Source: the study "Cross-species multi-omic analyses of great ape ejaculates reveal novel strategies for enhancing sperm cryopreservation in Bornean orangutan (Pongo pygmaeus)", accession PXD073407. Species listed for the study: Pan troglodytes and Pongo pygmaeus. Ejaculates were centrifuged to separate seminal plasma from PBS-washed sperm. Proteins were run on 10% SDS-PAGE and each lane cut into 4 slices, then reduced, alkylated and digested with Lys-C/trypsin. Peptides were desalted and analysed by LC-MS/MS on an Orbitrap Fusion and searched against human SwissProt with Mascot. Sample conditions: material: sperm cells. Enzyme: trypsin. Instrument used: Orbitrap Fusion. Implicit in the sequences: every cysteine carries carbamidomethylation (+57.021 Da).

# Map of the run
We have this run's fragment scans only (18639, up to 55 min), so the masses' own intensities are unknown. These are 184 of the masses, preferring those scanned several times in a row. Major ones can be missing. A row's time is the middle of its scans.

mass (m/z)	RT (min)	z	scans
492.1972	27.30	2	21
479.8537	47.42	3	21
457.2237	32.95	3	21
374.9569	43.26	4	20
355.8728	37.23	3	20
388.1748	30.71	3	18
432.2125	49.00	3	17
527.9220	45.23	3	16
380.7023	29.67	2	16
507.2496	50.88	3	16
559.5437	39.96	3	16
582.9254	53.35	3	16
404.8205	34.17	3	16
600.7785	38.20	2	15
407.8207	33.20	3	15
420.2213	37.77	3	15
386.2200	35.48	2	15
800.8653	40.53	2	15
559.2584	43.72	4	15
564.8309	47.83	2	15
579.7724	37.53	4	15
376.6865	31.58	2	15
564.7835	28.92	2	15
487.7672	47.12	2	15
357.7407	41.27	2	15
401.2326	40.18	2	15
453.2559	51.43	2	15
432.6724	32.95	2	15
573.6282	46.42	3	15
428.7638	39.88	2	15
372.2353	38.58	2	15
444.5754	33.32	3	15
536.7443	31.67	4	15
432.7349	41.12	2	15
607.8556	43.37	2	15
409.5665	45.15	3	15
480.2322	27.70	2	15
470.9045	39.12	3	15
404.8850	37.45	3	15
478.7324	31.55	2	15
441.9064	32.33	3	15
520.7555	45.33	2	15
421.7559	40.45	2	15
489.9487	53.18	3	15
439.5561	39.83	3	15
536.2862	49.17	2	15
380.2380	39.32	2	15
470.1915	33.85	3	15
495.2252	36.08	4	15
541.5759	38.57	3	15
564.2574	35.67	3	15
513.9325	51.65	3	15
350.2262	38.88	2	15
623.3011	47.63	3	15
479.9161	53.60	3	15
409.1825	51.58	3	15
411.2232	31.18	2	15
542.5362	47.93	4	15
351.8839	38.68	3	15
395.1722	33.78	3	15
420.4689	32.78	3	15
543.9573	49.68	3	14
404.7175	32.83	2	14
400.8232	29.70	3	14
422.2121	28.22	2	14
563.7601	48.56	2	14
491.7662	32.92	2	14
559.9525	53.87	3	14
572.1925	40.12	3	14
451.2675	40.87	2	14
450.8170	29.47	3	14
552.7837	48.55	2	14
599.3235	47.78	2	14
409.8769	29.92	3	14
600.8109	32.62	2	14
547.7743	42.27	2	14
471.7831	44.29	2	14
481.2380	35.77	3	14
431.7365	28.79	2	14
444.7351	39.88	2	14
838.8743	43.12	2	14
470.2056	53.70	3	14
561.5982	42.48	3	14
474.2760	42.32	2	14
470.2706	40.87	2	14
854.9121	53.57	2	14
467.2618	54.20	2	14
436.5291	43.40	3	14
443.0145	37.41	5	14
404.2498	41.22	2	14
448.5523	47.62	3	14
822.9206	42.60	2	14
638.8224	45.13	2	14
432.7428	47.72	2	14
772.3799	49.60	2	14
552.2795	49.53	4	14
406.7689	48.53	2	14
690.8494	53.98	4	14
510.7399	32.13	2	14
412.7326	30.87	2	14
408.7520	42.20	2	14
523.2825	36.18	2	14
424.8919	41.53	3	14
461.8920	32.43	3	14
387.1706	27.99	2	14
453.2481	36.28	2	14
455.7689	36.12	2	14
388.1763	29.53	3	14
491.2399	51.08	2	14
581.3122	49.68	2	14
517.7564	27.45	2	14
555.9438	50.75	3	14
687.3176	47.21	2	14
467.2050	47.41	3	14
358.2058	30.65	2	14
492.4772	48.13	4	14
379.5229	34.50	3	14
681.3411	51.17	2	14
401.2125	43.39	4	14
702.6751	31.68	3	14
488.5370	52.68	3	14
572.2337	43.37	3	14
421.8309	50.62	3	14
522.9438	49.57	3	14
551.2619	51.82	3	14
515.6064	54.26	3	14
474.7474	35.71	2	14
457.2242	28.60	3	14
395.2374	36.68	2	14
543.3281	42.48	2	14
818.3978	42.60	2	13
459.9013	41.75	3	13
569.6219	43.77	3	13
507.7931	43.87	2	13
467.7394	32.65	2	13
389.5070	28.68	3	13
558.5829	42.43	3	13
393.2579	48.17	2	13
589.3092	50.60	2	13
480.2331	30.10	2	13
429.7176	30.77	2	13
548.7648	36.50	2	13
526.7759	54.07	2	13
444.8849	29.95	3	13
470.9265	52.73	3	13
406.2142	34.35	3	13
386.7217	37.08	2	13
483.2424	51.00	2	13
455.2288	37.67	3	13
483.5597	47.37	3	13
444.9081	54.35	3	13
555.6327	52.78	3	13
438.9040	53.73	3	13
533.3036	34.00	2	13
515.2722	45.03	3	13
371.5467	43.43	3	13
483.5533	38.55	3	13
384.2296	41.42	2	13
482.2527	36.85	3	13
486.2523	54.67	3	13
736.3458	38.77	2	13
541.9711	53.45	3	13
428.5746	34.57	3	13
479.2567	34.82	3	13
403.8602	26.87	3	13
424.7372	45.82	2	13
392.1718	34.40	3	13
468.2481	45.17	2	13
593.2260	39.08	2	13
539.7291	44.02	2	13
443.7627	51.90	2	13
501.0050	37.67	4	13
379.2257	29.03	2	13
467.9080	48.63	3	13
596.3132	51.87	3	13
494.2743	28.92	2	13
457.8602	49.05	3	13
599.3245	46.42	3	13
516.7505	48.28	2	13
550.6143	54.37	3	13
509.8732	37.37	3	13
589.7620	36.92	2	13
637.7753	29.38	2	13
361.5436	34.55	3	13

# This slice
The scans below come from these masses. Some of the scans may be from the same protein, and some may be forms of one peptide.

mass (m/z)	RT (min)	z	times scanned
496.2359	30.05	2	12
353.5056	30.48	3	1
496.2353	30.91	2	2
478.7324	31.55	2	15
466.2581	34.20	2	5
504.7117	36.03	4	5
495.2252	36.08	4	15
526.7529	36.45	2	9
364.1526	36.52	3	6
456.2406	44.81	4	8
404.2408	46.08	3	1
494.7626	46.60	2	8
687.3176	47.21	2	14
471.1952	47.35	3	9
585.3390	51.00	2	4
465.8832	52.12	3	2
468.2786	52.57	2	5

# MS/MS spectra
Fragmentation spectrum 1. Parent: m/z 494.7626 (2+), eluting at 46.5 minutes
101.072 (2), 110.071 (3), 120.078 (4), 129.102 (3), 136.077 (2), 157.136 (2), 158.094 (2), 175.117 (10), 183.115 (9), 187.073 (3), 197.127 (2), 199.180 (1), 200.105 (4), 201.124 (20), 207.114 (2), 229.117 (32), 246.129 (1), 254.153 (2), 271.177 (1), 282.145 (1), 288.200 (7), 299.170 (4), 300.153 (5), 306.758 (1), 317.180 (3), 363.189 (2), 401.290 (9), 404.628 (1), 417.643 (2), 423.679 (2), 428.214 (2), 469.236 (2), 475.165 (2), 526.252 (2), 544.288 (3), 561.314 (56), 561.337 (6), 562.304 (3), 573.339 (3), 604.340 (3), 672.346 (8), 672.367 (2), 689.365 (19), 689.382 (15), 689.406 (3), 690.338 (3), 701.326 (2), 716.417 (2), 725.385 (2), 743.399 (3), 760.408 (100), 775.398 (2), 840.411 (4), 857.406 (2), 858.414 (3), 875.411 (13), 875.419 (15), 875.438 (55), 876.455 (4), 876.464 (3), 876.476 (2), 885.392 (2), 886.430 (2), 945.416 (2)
Proposed sequence: LDAQCLLR
P(correct): 99%
Other candidates: none found
Source protein: Mitochondria-eating protein (CK820_G0003170, A0A803KL28)
Fragment ions: immonium Q (101.07), y1-17 (158.09), y1 (175.12), a2 (201.12), b2 (229.12), y2-17 (271.18), b3-18 (282.15), y2 (288.20), b3 (300.15), y3 (401.29), b4 (428.21), y4-17 (544.29), y4 (561.31), y5-17 (672.35), y5 (689.38), b6 (701.33), y6 (760.41), y7-17 (858.41), y7 (875.44)

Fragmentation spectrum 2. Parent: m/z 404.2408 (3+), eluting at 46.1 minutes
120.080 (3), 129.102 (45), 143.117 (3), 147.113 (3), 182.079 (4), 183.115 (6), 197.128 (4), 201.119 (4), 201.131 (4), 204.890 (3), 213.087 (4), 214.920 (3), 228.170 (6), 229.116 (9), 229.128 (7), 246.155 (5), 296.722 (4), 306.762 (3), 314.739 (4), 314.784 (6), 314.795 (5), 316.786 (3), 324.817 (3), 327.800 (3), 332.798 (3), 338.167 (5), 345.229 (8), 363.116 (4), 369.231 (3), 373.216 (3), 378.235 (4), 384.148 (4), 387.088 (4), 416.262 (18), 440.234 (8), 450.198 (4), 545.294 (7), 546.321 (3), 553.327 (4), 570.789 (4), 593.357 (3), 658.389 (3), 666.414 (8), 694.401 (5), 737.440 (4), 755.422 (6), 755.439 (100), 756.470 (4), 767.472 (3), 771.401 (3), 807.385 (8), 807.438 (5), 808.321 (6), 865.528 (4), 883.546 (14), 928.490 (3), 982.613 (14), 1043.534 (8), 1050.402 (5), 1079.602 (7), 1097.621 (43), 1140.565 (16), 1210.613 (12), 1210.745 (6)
Proposed sequence: LDVKPLEAVAR
P(correct): 99%
Other candidates: none found
Source protein: FSIP2 isoform 1 (CK820_G0001697, A0A2J8PRQ1)
Fragment ions: VK internal (228.17), b2 (229.12), y2-17 (229.13), y2 (246.16), y3 (345.23), y4 (416.26), y5 (545.29), b5 (553.33), y6 (658.39), b6 (666.41), y7-18 (737.44), y7 (755.44), y8-18 (865.53), y8 (883.55), y9 (982.61), y10-18 (1079.60), y10 (1097.62)

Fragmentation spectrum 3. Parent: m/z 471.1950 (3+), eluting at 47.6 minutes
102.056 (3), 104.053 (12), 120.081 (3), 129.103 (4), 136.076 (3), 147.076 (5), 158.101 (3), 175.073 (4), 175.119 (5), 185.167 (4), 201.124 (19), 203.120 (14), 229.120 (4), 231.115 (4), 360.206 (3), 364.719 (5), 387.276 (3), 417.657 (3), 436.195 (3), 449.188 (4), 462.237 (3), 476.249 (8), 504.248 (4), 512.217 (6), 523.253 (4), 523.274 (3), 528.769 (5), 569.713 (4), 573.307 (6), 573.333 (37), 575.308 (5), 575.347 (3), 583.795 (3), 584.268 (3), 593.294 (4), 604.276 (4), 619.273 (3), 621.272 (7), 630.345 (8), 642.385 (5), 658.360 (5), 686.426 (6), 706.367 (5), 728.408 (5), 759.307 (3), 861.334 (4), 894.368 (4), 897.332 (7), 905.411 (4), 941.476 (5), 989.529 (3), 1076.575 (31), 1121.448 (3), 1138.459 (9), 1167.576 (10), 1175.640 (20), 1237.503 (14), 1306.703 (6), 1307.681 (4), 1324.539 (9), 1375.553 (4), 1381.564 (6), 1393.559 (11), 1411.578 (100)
Proposed sequence: SSVDEVSFYANR with a calcium ion in place of two protons (+37.947 Da) (unlocalised)
P(correct): 40%
Other candidates: something unlisted (prob. 60%)
Source protein: AKAP3 isoform 1 (AKAP3, A0A6D2XEQ1), if the peptide is right
Fragment ions: immonium F (120.08), immonium Y (136.08), a2 (147.08), b2 (175.07), y1 (175.12), y3 (360.21), y8^2 (512.22), y4 (523.25), y10^2 (619.27), y9-17 (1121.45), y9 (1138.46), y10 (1237.50), y11 (1324.54)

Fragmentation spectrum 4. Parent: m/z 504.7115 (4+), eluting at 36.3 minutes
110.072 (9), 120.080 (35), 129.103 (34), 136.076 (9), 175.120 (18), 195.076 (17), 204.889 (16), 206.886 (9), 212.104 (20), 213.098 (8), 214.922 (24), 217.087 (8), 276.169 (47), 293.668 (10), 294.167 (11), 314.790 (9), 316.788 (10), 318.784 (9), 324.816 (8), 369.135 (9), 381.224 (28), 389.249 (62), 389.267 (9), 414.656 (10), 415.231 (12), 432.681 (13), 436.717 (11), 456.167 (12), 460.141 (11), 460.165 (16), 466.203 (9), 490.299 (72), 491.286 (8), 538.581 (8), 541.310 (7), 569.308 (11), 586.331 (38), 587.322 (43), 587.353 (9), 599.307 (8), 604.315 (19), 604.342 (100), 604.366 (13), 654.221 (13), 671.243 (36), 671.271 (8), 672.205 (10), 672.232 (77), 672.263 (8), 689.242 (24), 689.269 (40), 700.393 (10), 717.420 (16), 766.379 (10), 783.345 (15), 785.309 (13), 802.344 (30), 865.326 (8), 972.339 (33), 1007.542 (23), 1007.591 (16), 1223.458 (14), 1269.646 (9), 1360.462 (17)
Proposed sequence: none found

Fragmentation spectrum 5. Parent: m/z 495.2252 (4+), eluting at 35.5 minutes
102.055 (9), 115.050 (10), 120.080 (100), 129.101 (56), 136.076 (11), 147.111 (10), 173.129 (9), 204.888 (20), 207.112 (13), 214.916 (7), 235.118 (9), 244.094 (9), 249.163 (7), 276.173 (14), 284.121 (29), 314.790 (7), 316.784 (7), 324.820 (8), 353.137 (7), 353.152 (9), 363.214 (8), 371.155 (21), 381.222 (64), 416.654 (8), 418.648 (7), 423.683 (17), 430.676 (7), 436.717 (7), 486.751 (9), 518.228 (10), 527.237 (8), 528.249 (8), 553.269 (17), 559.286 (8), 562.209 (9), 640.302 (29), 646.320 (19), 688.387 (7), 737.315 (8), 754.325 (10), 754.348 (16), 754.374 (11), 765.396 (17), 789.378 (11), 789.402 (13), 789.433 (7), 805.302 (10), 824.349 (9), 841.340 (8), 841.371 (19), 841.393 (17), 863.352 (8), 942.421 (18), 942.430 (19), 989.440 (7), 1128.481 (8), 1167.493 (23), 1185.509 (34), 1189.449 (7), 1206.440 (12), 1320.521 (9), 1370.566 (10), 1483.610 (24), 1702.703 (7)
Proposed sequence: FKPGESFGGETSNSGDPHK
P(correct): 99%
Other candidates: none found
Source protein: AKAP3 isoform 1 (AKAP3, A0A6D2XEQ1)
Fragment ions: immonium E (102.06), GG internal (115.05), immonium F (120.08), y1-18 (129.10), y1 (147.11), b4-17^2 (207.11), PH internal (235.12), b2 (276.17), PGE internal (284.12), y3-18 (363.21), PGES internal (371.16), y3 (381.22), y10-18^2 (527.24), y5 (553.27), b5 (559.29), y6 (640.30), b6 (646.32), y7-17 (737.32), y7 (754.35), y8-17 (824.35), y8 (841.37), y9 (942.43), prec^2 (989.44), y11 (1128.48), y12-18 (1167.49), y12 (1185.51), y17 (1702.70)

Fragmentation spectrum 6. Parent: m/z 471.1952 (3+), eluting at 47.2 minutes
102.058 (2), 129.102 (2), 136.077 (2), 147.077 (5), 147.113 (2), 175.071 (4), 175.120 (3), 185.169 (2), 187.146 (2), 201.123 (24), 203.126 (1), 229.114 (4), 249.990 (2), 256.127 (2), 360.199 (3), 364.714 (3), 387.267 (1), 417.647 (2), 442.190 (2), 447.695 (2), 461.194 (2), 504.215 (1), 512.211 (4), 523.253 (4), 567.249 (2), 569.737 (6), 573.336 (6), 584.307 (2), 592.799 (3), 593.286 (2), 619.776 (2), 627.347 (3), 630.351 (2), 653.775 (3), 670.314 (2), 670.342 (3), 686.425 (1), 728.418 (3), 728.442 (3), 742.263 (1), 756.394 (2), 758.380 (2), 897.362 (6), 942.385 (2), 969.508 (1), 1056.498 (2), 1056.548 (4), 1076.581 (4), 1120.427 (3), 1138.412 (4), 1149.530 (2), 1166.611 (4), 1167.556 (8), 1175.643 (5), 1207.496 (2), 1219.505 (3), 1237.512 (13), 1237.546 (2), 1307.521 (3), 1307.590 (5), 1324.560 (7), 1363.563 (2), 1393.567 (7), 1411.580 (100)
Proposed sequence: SSVDEVSFYANR with a calcium ion in place of two protons (+37.947 Da); the site is not settled
P(correct): 90%
Other candidates: none found
Source protein: AKAP3 isoform 1 (AKAP3, A0A6D2XEQ1)
Fragment ions: immonium Y (136.08), a2 (147.08), b2 (175.07), y1 (175.12), b3-18 (256.13), y3 (360.20), y11^3 (442.19), y8^2 (512.21), y4 (523.25), y9^2 (569.74), y11-18^2 (653.78), y5 (670.34), b7 (742.26), y9-18 (1120.43), y10-18 (1219.51), y10 (1237.51), y11-17 (1307.52), y11 (1324.56), prec (1411.58)

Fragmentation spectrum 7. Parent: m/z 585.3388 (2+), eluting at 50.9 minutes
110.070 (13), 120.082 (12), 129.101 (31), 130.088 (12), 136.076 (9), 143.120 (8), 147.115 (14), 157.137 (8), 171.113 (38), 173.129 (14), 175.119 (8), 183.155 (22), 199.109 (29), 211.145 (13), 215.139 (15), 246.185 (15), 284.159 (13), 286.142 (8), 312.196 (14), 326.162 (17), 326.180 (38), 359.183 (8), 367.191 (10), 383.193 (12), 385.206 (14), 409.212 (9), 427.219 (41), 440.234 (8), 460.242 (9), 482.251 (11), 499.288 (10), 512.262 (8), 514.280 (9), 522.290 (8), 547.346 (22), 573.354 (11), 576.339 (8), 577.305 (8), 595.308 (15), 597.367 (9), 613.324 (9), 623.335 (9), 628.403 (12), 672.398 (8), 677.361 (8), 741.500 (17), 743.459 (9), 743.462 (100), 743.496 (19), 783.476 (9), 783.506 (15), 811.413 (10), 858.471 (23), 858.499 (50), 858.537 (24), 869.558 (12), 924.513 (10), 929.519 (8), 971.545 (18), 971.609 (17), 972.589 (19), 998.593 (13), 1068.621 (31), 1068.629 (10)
Proposed sequence: TPLDPVSTIVK
P(correct): 99%
Other candidates: none found
Source protein: FSIP2 isoform 1 (CK820_G0001697, A0A2J8PRQ1)
Fragment ions: y1-17 (130.09), y1 (147.12), a2 (171.11), b2 (199.11), y2 (246.19), PVS internal (284.16), b3 (312.20), b4-18 (409.21), b4 (427.22), y5 (547.35), prec-18^2 (576.34), PVSTIV internal (597.37), b6 (623.34), y6-18 (628.40), y7 (743.46), b8 (811.41), y8 (858.50), b9 (924.51), y10 (1068.63)

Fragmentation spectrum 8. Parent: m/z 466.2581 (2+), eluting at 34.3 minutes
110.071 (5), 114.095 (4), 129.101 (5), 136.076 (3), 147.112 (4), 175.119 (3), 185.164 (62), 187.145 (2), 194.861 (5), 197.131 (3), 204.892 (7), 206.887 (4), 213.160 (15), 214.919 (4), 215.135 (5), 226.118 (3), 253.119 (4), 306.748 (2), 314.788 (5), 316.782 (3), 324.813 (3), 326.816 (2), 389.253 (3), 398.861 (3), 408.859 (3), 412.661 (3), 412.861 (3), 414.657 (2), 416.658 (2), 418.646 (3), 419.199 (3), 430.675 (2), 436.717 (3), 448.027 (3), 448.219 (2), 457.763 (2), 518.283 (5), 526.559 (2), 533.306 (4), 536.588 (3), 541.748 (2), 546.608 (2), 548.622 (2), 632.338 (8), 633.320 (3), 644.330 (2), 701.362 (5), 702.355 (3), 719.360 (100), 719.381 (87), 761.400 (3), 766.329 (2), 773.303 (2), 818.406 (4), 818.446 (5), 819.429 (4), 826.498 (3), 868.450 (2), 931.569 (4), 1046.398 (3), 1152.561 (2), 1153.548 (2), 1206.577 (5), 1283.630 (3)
Proposed sequence: LVSNETLR
P(correct): 99%
Other candidates: none found
Source protein: Mitochondria-eating protein (CK820_G0003170, A0A803KL28)
Fragment ions: y1 (175.12), a2 (185.16), b2 (213.16), y3 (389.25), y4 (518.28), y5 (632.34), b6 (644.33), y6-18 (701.36), y6-17 (702.36), y6 (719.36), y7 (818.45)

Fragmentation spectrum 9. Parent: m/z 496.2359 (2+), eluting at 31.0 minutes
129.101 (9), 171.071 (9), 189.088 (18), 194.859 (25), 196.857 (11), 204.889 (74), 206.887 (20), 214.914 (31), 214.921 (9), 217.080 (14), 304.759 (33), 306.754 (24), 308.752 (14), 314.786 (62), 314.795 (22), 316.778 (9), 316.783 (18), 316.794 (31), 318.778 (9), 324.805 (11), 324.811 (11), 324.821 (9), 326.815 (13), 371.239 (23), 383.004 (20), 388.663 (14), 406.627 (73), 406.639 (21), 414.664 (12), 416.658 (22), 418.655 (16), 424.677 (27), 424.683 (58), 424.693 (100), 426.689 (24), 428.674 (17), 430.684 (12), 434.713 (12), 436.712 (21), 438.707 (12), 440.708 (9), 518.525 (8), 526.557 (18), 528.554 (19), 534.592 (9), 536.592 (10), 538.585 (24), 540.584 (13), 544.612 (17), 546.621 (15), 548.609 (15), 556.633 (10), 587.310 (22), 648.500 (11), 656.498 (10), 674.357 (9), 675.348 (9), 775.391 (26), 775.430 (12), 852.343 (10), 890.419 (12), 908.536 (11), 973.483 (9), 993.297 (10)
Proposed sequence: TDTSTDPVR
P(correct): 90%
Other candidates: none found
Source protein: AKAP3 isoform 1 (AKAP3, A0A6D2XEQ1)
Fragment ions: a2 (189.09), b2 (217.08), y3 (371.24), y8-18^2 (436.71), y5 (587.31), y6 (674.36), y7 (775.39), y8 (890.42)

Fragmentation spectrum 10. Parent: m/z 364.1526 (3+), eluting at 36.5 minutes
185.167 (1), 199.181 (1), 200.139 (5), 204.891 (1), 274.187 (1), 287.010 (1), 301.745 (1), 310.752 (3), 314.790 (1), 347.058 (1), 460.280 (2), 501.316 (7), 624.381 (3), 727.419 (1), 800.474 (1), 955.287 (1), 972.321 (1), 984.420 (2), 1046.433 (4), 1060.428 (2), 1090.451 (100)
Proposed sequence: no confident match

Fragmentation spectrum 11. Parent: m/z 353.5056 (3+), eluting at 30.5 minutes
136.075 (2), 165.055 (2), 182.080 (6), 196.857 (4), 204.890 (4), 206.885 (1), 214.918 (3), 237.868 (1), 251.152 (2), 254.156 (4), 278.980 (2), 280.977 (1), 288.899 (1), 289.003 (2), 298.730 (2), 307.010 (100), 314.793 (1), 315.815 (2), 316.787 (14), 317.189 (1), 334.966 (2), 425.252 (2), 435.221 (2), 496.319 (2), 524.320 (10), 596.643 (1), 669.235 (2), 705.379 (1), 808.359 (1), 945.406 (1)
Proposed sequence: LHFEM(ox)THK
P(correct): 90%
Other candidates: none found
Source protein: AKAP3 isoform 1 (AKAP3, A0A6D2XEQ1)
Fragment ions: b2 (251.15), y7^3 (315.82), y6 (808.36), y7 (945.41)

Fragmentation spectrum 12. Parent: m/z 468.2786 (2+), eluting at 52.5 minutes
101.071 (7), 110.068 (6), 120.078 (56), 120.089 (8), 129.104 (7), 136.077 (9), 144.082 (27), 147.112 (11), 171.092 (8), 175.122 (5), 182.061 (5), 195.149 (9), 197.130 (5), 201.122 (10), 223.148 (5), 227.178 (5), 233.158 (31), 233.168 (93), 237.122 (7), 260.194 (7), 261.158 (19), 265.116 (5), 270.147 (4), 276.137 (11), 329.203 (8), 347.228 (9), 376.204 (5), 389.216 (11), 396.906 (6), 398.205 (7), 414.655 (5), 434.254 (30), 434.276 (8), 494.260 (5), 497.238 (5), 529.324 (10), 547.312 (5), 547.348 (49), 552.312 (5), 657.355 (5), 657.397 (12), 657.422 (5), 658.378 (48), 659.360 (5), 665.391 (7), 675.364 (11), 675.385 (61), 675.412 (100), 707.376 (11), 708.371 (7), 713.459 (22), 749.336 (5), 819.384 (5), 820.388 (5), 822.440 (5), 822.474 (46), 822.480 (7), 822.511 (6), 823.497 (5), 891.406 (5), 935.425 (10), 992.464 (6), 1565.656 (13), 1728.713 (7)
Proposed sequence: LFQLSSLK
P(correct): 99%
Other candidates: none found
Source protein: FSIP2 isoform 1 (CK820_G0001697, A0A2J8PRQ1)
Fragment ions: immonium Q (101.07), immonium F (120.08), y1 (147.11), LS internal (201.12), a2 (233.17), y2 (260.19), b2 (261.16), y6-18^2 (329.20), y3 (347.23), b3 (389.22), y4 (434.25), y5-18 (529.32), y5 (547.35), y6-18 (657.40), y6-17 (658.38), y6 (675.41), y7 (822.47)

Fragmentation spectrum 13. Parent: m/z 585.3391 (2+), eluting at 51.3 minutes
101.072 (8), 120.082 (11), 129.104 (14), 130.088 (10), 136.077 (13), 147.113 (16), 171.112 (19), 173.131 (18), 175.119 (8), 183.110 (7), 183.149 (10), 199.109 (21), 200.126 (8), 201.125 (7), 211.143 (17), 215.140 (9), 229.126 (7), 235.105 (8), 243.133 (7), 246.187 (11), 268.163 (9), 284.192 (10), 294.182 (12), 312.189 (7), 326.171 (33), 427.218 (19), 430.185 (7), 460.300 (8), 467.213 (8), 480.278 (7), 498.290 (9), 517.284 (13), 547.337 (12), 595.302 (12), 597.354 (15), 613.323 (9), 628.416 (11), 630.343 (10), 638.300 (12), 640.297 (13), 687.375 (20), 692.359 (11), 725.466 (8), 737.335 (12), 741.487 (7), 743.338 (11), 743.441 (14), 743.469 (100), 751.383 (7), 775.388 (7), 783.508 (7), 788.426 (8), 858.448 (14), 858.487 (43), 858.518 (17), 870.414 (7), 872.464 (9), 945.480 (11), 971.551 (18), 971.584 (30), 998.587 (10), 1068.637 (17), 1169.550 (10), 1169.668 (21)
Same precursor as scan 7 and at about the same time. Shared peaks include that scan's b2, b3, b4, y1, y5, y7, y8 and y10.
Proposed sequence: TPLDPVSTIVK
P(correct): 99%
Other candidates: none found
Source protein: FSIP2 isoform 1 (CK820_G0001697, A0A2J8PRQ1)
Fragment ions: y1-18 (129.10), y1-17 (130.09), y1 (147.11), a2 (171.11), b2 (199.11), a3 (284.19), b3-18 (294.18), b3 (312.19), PLD internal (326.17), b4 (427.22), PVSTI internal (498.29), y5 (547.34), b7-18 (692.36), y7-18 (725.47), y7 (743.47), y8 (858.49), y9 (971.58), y10 (1068.64)

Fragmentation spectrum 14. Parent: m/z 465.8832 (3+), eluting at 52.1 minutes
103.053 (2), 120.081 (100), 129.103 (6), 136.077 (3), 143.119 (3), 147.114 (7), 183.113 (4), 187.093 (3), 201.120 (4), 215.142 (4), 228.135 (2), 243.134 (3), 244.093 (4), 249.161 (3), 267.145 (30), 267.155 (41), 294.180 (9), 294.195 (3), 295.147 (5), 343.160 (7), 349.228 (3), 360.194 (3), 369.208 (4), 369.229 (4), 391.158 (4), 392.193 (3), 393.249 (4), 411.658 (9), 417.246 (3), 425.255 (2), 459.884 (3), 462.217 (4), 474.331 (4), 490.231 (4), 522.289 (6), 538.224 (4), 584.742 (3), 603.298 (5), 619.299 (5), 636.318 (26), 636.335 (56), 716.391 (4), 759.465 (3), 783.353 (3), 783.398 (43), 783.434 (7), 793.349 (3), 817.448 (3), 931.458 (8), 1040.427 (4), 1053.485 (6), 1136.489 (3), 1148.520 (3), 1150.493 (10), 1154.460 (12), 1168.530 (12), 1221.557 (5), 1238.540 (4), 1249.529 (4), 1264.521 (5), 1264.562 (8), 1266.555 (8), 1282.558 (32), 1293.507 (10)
Proposed sequence: no reliable match

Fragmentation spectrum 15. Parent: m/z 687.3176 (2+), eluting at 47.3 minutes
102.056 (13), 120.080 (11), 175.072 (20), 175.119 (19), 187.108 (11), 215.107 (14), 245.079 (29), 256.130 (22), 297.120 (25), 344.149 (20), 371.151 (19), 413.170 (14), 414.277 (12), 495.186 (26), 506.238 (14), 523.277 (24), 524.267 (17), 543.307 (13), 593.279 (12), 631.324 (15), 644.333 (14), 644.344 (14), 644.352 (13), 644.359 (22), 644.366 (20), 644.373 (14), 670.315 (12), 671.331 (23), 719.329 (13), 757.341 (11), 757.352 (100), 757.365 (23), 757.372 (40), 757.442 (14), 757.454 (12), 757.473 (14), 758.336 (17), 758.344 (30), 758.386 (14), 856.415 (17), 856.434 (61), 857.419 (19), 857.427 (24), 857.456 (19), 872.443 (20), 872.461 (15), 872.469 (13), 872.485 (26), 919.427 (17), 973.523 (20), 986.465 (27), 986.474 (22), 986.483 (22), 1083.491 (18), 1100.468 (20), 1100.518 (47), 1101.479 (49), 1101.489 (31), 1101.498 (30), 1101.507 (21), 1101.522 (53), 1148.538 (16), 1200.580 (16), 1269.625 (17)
Proposed sequence: SSVDEVSFYANR
P(correct): 90%
Other candidates: none found
Source protein: AKAP3 isoform 1 (AKAP3, A0A6D2XEQ1)
Fragment ions: immonium E (102.06), immonium F (120.08), b2 (175.07), y1 (175.12), b3-18 (256.13), y4-17 (506.24), y6 (757.37), y7 (856.43)

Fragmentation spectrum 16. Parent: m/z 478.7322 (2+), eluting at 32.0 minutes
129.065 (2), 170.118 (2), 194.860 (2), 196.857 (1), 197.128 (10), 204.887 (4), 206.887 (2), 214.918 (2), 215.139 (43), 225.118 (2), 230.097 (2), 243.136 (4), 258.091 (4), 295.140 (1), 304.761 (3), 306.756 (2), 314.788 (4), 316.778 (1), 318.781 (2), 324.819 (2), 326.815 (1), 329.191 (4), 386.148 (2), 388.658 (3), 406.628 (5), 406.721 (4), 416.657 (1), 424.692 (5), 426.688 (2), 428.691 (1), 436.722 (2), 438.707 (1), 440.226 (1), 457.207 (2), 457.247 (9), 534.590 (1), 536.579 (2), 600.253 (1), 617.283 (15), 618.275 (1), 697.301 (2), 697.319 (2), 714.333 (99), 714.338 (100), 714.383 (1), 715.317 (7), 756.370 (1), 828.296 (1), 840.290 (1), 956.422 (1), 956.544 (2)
Proposed sequence: EIPCQGPR
P(correct): 98%
Other candidates: none found
Source protein: AKAP3 isoform 1 (AKAP3, A0A6D2XEQ1)
Fragment ions: a2 (215.14), PC-28 internal (230.10), b2 (243.14), PC internal (258.09), y3 (329.19), PCQ internal (386.15), y4-17 (440.23), y4 (457.25), y5-17 (600.25), y5 (617.28), y6-17 (697.30), y6 (714.34)

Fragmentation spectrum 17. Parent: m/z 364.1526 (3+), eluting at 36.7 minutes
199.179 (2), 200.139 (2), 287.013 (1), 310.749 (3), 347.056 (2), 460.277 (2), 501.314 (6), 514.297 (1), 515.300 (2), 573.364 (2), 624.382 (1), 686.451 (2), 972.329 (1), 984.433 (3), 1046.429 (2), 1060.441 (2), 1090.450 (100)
Proposed sequence: not identified

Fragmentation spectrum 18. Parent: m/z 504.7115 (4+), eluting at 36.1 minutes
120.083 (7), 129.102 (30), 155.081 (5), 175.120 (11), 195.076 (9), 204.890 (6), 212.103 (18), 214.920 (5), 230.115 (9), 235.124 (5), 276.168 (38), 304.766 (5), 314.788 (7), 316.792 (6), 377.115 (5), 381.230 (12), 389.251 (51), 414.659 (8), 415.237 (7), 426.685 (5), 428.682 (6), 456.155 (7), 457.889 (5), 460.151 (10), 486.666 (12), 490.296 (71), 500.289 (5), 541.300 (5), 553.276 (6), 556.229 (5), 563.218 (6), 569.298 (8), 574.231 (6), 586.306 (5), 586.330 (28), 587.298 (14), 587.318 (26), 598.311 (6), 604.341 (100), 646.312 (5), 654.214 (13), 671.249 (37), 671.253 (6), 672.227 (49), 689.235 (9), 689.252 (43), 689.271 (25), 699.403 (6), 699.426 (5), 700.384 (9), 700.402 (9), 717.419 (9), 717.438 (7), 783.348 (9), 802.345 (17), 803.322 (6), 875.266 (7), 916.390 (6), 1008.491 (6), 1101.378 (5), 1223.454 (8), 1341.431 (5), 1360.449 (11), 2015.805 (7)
Proposed sequence: FKPGESFGGETSNSGDPHK and a calcium ion in place of two protons (+37.947 Da), position not fixed by the fragments
P(correct): 35%
Other candidates: something unlisted (prob. 65%)
Source protein: AKAP3 isoform 1 (AKAP3, A0A6D2XEQ1), if the peptide is right
Fragment ions: immonium F (120.08), y1-18 (129.10), b2 (276.17), y3 (381.23), y5 (553.28), b6 (646.31), y12 (1223.45)

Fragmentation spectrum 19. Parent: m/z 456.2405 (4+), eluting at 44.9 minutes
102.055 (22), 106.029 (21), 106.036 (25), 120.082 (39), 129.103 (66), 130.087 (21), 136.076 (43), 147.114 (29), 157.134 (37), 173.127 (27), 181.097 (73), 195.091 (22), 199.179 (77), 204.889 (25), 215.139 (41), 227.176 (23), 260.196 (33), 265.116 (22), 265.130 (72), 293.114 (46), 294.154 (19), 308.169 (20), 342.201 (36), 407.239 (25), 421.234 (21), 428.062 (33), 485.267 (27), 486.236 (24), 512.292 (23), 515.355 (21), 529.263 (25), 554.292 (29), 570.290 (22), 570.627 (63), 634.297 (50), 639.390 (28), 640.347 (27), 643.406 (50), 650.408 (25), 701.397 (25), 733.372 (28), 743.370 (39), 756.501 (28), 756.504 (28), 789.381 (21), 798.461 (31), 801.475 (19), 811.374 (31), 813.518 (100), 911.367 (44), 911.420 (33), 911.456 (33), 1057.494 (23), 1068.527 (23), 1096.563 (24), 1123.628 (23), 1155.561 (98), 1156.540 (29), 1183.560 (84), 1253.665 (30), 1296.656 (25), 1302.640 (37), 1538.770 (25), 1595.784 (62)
Proposed sequence: LLGHVFPSTHTENELK
P(correct): 99%
Other candidates: none found
Source protein: FSIP2 isoform 1 (CK820_G0001697, A0A2J8PRQ1)
Fragment ions: immonium E (102.06), immonium F (120.08), y1-18 (129.10), y1-17 (130.09), y1 (147.11), a2 (199.18), b2 (227.18), y2 (260.20), GHV internal (294.15), LGH internal (308.17), LGHV internal (407.24), y4-18 (485.27), y8^2 (486.24), y15^3 (570.29), y6 (733.37), y14-18^2 (789.38), y10 (1155.56), y11 (1302.64), y13 (1538.77), y14 (1595.78)

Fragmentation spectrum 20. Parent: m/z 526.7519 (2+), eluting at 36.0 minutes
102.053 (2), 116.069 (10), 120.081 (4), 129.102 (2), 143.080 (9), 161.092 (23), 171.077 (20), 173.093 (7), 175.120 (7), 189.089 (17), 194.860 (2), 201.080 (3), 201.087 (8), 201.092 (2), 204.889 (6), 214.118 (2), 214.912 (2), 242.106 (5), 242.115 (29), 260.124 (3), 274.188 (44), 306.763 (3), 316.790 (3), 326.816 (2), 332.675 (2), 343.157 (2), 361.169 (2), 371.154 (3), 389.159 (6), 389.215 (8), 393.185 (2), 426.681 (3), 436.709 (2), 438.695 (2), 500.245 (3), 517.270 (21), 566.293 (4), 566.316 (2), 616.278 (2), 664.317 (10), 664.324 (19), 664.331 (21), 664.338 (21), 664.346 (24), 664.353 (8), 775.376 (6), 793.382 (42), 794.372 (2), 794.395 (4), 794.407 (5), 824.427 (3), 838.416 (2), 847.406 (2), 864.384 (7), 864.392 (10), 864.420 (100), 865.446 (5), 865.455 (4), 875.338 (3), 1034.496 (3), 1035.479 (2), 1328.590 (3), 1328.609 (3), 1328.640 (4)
Proposed sequence: STAEFQDVR
P(correct): 99%
Other candidates: none found
Source protein: AKAP3 isoform 1 (AKAP3, A0A6D2XEQ1)
Fragment ions: immonium F (120.08), a2 (161.09), b2-18 (171.08), TA internal (173.09), y1 (175.12), b2 (189.09), AE internal (201.09), b3-18 (242.12), b3 (260.12), y2 (274.19), y5^2 (332.68), b4-18 (371.15), y3 (389.22), y4-17 (500.25), y4 (517.27), y5 (664.34), y6-18 (775.38), y6 (793.38), y7-17 (847.41), y7 (864.42)

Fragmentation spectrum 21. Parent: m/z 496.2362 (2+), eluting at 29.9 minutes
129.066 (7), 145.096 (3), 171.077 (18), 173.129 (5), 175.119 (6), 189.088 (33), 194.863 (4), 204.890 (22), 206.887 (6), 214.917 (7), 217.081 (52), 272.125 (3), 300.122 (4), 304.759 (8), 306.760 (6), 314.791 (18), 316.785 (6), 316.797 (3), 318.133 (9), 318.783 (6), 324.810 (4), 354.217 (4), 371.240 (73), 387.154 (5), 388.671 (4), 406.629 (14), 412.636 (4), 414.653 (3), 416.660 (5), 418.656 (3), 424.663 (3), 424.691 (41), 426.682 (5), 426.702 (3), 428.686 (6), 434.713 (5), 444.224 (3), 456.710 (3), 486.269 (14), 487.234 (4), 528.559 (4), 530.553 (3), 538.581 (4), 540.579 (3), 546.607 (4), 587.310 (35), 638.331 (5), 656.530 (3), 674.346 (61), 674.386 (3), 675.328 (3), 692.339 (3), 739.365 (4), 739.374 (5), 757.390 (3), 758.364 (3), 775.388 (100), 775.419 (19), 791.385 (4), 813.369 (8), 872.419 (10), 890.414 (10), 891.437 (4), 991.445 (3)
Same precursor as scan 9. Recurring here: scan 9's b2, y3, y5, y6, y7 and y8.
Proposed sequence: TDTSTDPVR
P(correct): 99%
Other candidates: none found
Source protein: AKAP3 isoform 1 (AKAP3, A0A6D2XEQ1)
Fragment ions: y1 (175.12), a2 (189.09), b2 (217.08), b3-18 (300.12), b3 (318.13), y3-17 (354.22), y3 (371.24), b4-18 (387.15), y4 (486.27), prec-18^2 (487.23), y5 (587.31), y6 (674.35), y7-18 (757.39), y7-17 (758.36), y7 (775.39), y8-18 (872.42), y8 (890.41)

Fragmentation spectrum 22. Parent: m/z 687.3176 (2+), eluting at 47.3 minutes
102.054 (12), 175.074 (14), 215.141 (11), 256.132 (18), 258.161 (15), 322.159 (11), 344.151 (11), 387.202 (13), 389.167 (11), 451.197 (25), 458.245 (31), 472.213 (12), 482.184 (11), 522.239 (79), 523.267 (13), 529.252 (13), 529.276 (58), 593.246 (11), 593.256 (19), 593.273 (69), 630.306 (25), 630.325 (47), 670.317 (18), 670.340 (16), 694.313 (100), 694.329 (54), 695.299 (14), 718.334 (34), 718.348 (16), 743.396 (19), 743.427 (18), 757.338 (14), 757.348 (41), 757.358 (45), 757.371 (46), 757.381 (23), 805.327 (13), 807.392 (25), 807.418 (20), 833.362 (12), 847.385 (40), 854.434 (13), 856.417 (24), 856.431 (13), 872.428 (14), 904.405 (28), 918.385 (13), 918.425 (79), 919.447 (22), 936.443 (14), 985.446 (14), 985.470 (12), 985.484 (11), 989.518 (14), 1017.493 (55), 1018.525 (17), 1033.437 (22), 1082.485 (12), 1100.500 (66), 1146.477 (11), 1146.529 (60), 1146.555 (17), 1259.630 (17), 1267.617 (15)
The same precursor as scan 15 and at about the same time. Shared peaks include scan 15's b2, y6 and y7.
Proposed sequence: SSVDEVSFYANR
P(correct): 90%
Other candidates: none found
Source protein: AKAP3 isoform 1 (AKAP3, A0A6D2XEQ1)
Fragment ions: immonium E (102.05), b2 (175.07), b3-18 (256.13), b4 (389.17), y4 (523.27), y5 (670.34), y6 (757.36), b8-18 (833.36), y7 (856.43), y8 (985.47), y9-18 (1082.49), y9 (1100.50)

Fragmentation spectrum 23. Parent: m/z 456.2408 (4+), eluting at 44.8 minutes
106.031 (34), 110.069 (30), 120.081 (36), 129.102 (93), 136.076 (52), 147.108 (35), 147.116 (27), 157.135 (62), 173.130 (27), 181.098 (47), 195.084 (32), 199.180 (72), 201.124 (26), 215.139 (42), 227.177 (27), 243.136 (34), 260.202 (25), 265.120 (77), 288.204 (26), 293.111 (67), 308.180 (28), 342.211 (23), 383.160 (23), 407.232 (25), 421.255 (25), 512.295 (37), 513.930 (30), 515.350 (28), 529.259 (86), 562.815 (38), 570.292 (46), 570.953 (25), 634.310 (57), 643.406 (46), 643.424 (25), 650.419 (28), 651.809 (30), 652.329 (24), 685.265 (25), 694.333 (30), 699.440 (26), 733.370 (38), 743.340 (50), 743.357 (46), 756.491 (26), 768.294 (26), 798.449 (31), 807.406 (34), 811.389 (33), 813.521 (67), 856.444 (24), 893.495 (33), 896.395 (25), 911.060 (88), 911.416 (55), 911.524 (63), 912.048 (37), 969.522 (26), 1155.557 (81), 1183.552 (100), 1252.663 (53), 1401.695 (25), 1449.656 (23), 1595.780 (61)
Same precursor as scan 19 and at about the same time. Recurring here: scan 19's b2, y6, y10, y14 and y15^3.
Proposed sequence: LLGHVFPSTHTENELK
P(correct): 90%
Other candidates: none found
Source protein: FSIP2 isoform 1 (CK820_G0001697, A0A2J8PRQ1)
Fragment ions: immonium H (110.07), immonium F (120.08), y1-18 (129.10), a2 (199.18), b2 (227.18), y4-18^2 (243.14), b4 (421.26), y15^3 (570.29), y6 (733.37), y10 (1155.56), y12 (1401.70), y14 (1595.78)

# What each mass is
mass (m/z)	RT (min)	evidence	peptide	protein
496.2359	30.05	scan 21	TDTSTDPVR	AKAP3
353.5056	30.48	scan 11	LHFEM(ox)THK	AKAP3
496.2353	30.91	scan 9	TDTSTDPVR	AKAP3
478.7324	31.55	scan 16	EIPCQGPR	AKAP3
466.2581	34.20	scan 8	LVSNETLR	Mitochondria-eating protein (A0A803KL28)
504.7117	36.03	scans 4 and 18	FKPGESFGGETSNSGDPHK plus a calcium ion in place of two protons (+37.947 Da), site not determined (only a guess)	AKAP3, if the peptide is right
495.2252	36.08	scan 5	FKPGESFGGETSNSGDPHK	AKAP3
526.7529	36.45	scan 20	STAEFQDVR	AKAP3
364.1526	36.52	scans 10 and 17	unlabelled	-
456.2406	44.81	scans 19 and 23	LLGHVFPSTHTENELK	FSIP2 isoform 1 (A0A2J8PRQ1)
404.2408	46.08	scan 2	LDVKPLEAVAR	FSIP2 isoform 1 (A0A2J8PRQ1)
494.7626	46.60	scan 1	LDAQCLLR	Mitochondria-eating protein (A0A803KL28)
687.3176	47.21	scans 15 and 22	SSVDEVSFYANR	AKAP3
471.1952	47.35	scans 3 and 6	SSVDEVSFYANR + a calcium ion in place of two protons (+37.947 Da) (site open)	AKAP3
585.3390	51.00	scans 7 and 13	TPLDPVSTIVK	FSIP2 isoform 1 (A0A2J8PRQ1)
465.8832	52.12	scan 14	unlabelled	-
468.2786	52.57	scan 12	LFQLSSLK	FSIP2 isoform 1 (A0A2J8PRQ1)

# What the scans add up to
- Scans 1 and 8: 2 peptides of Mitochondria-eating protein (CK820_G0003170, A0A803KL28). These scans cover residues 8-15 and 315-322 of its 538 residues.
- Scans 2, 7, 12, 13, 19 and 23: 4 peptides of FSIP2 isoform 1 (CK820_G0001697, A0A2J8PRQ1). These scans cover residues 4294-4304, 5146-5161, 5647-5654 and 6624-6634 of its 6928 residues.
- Scans 5, 6, 9, 11, 15, 16, 20, 21 and 22: 6 peptides of AKAP3 isoform 1 (AKAP3, A0A6D2XEQ1). These scans cover residues 32-40, 52-79, 97-112 and 119-130 of its 858 residues. Scans 3 and 18 may belong here too.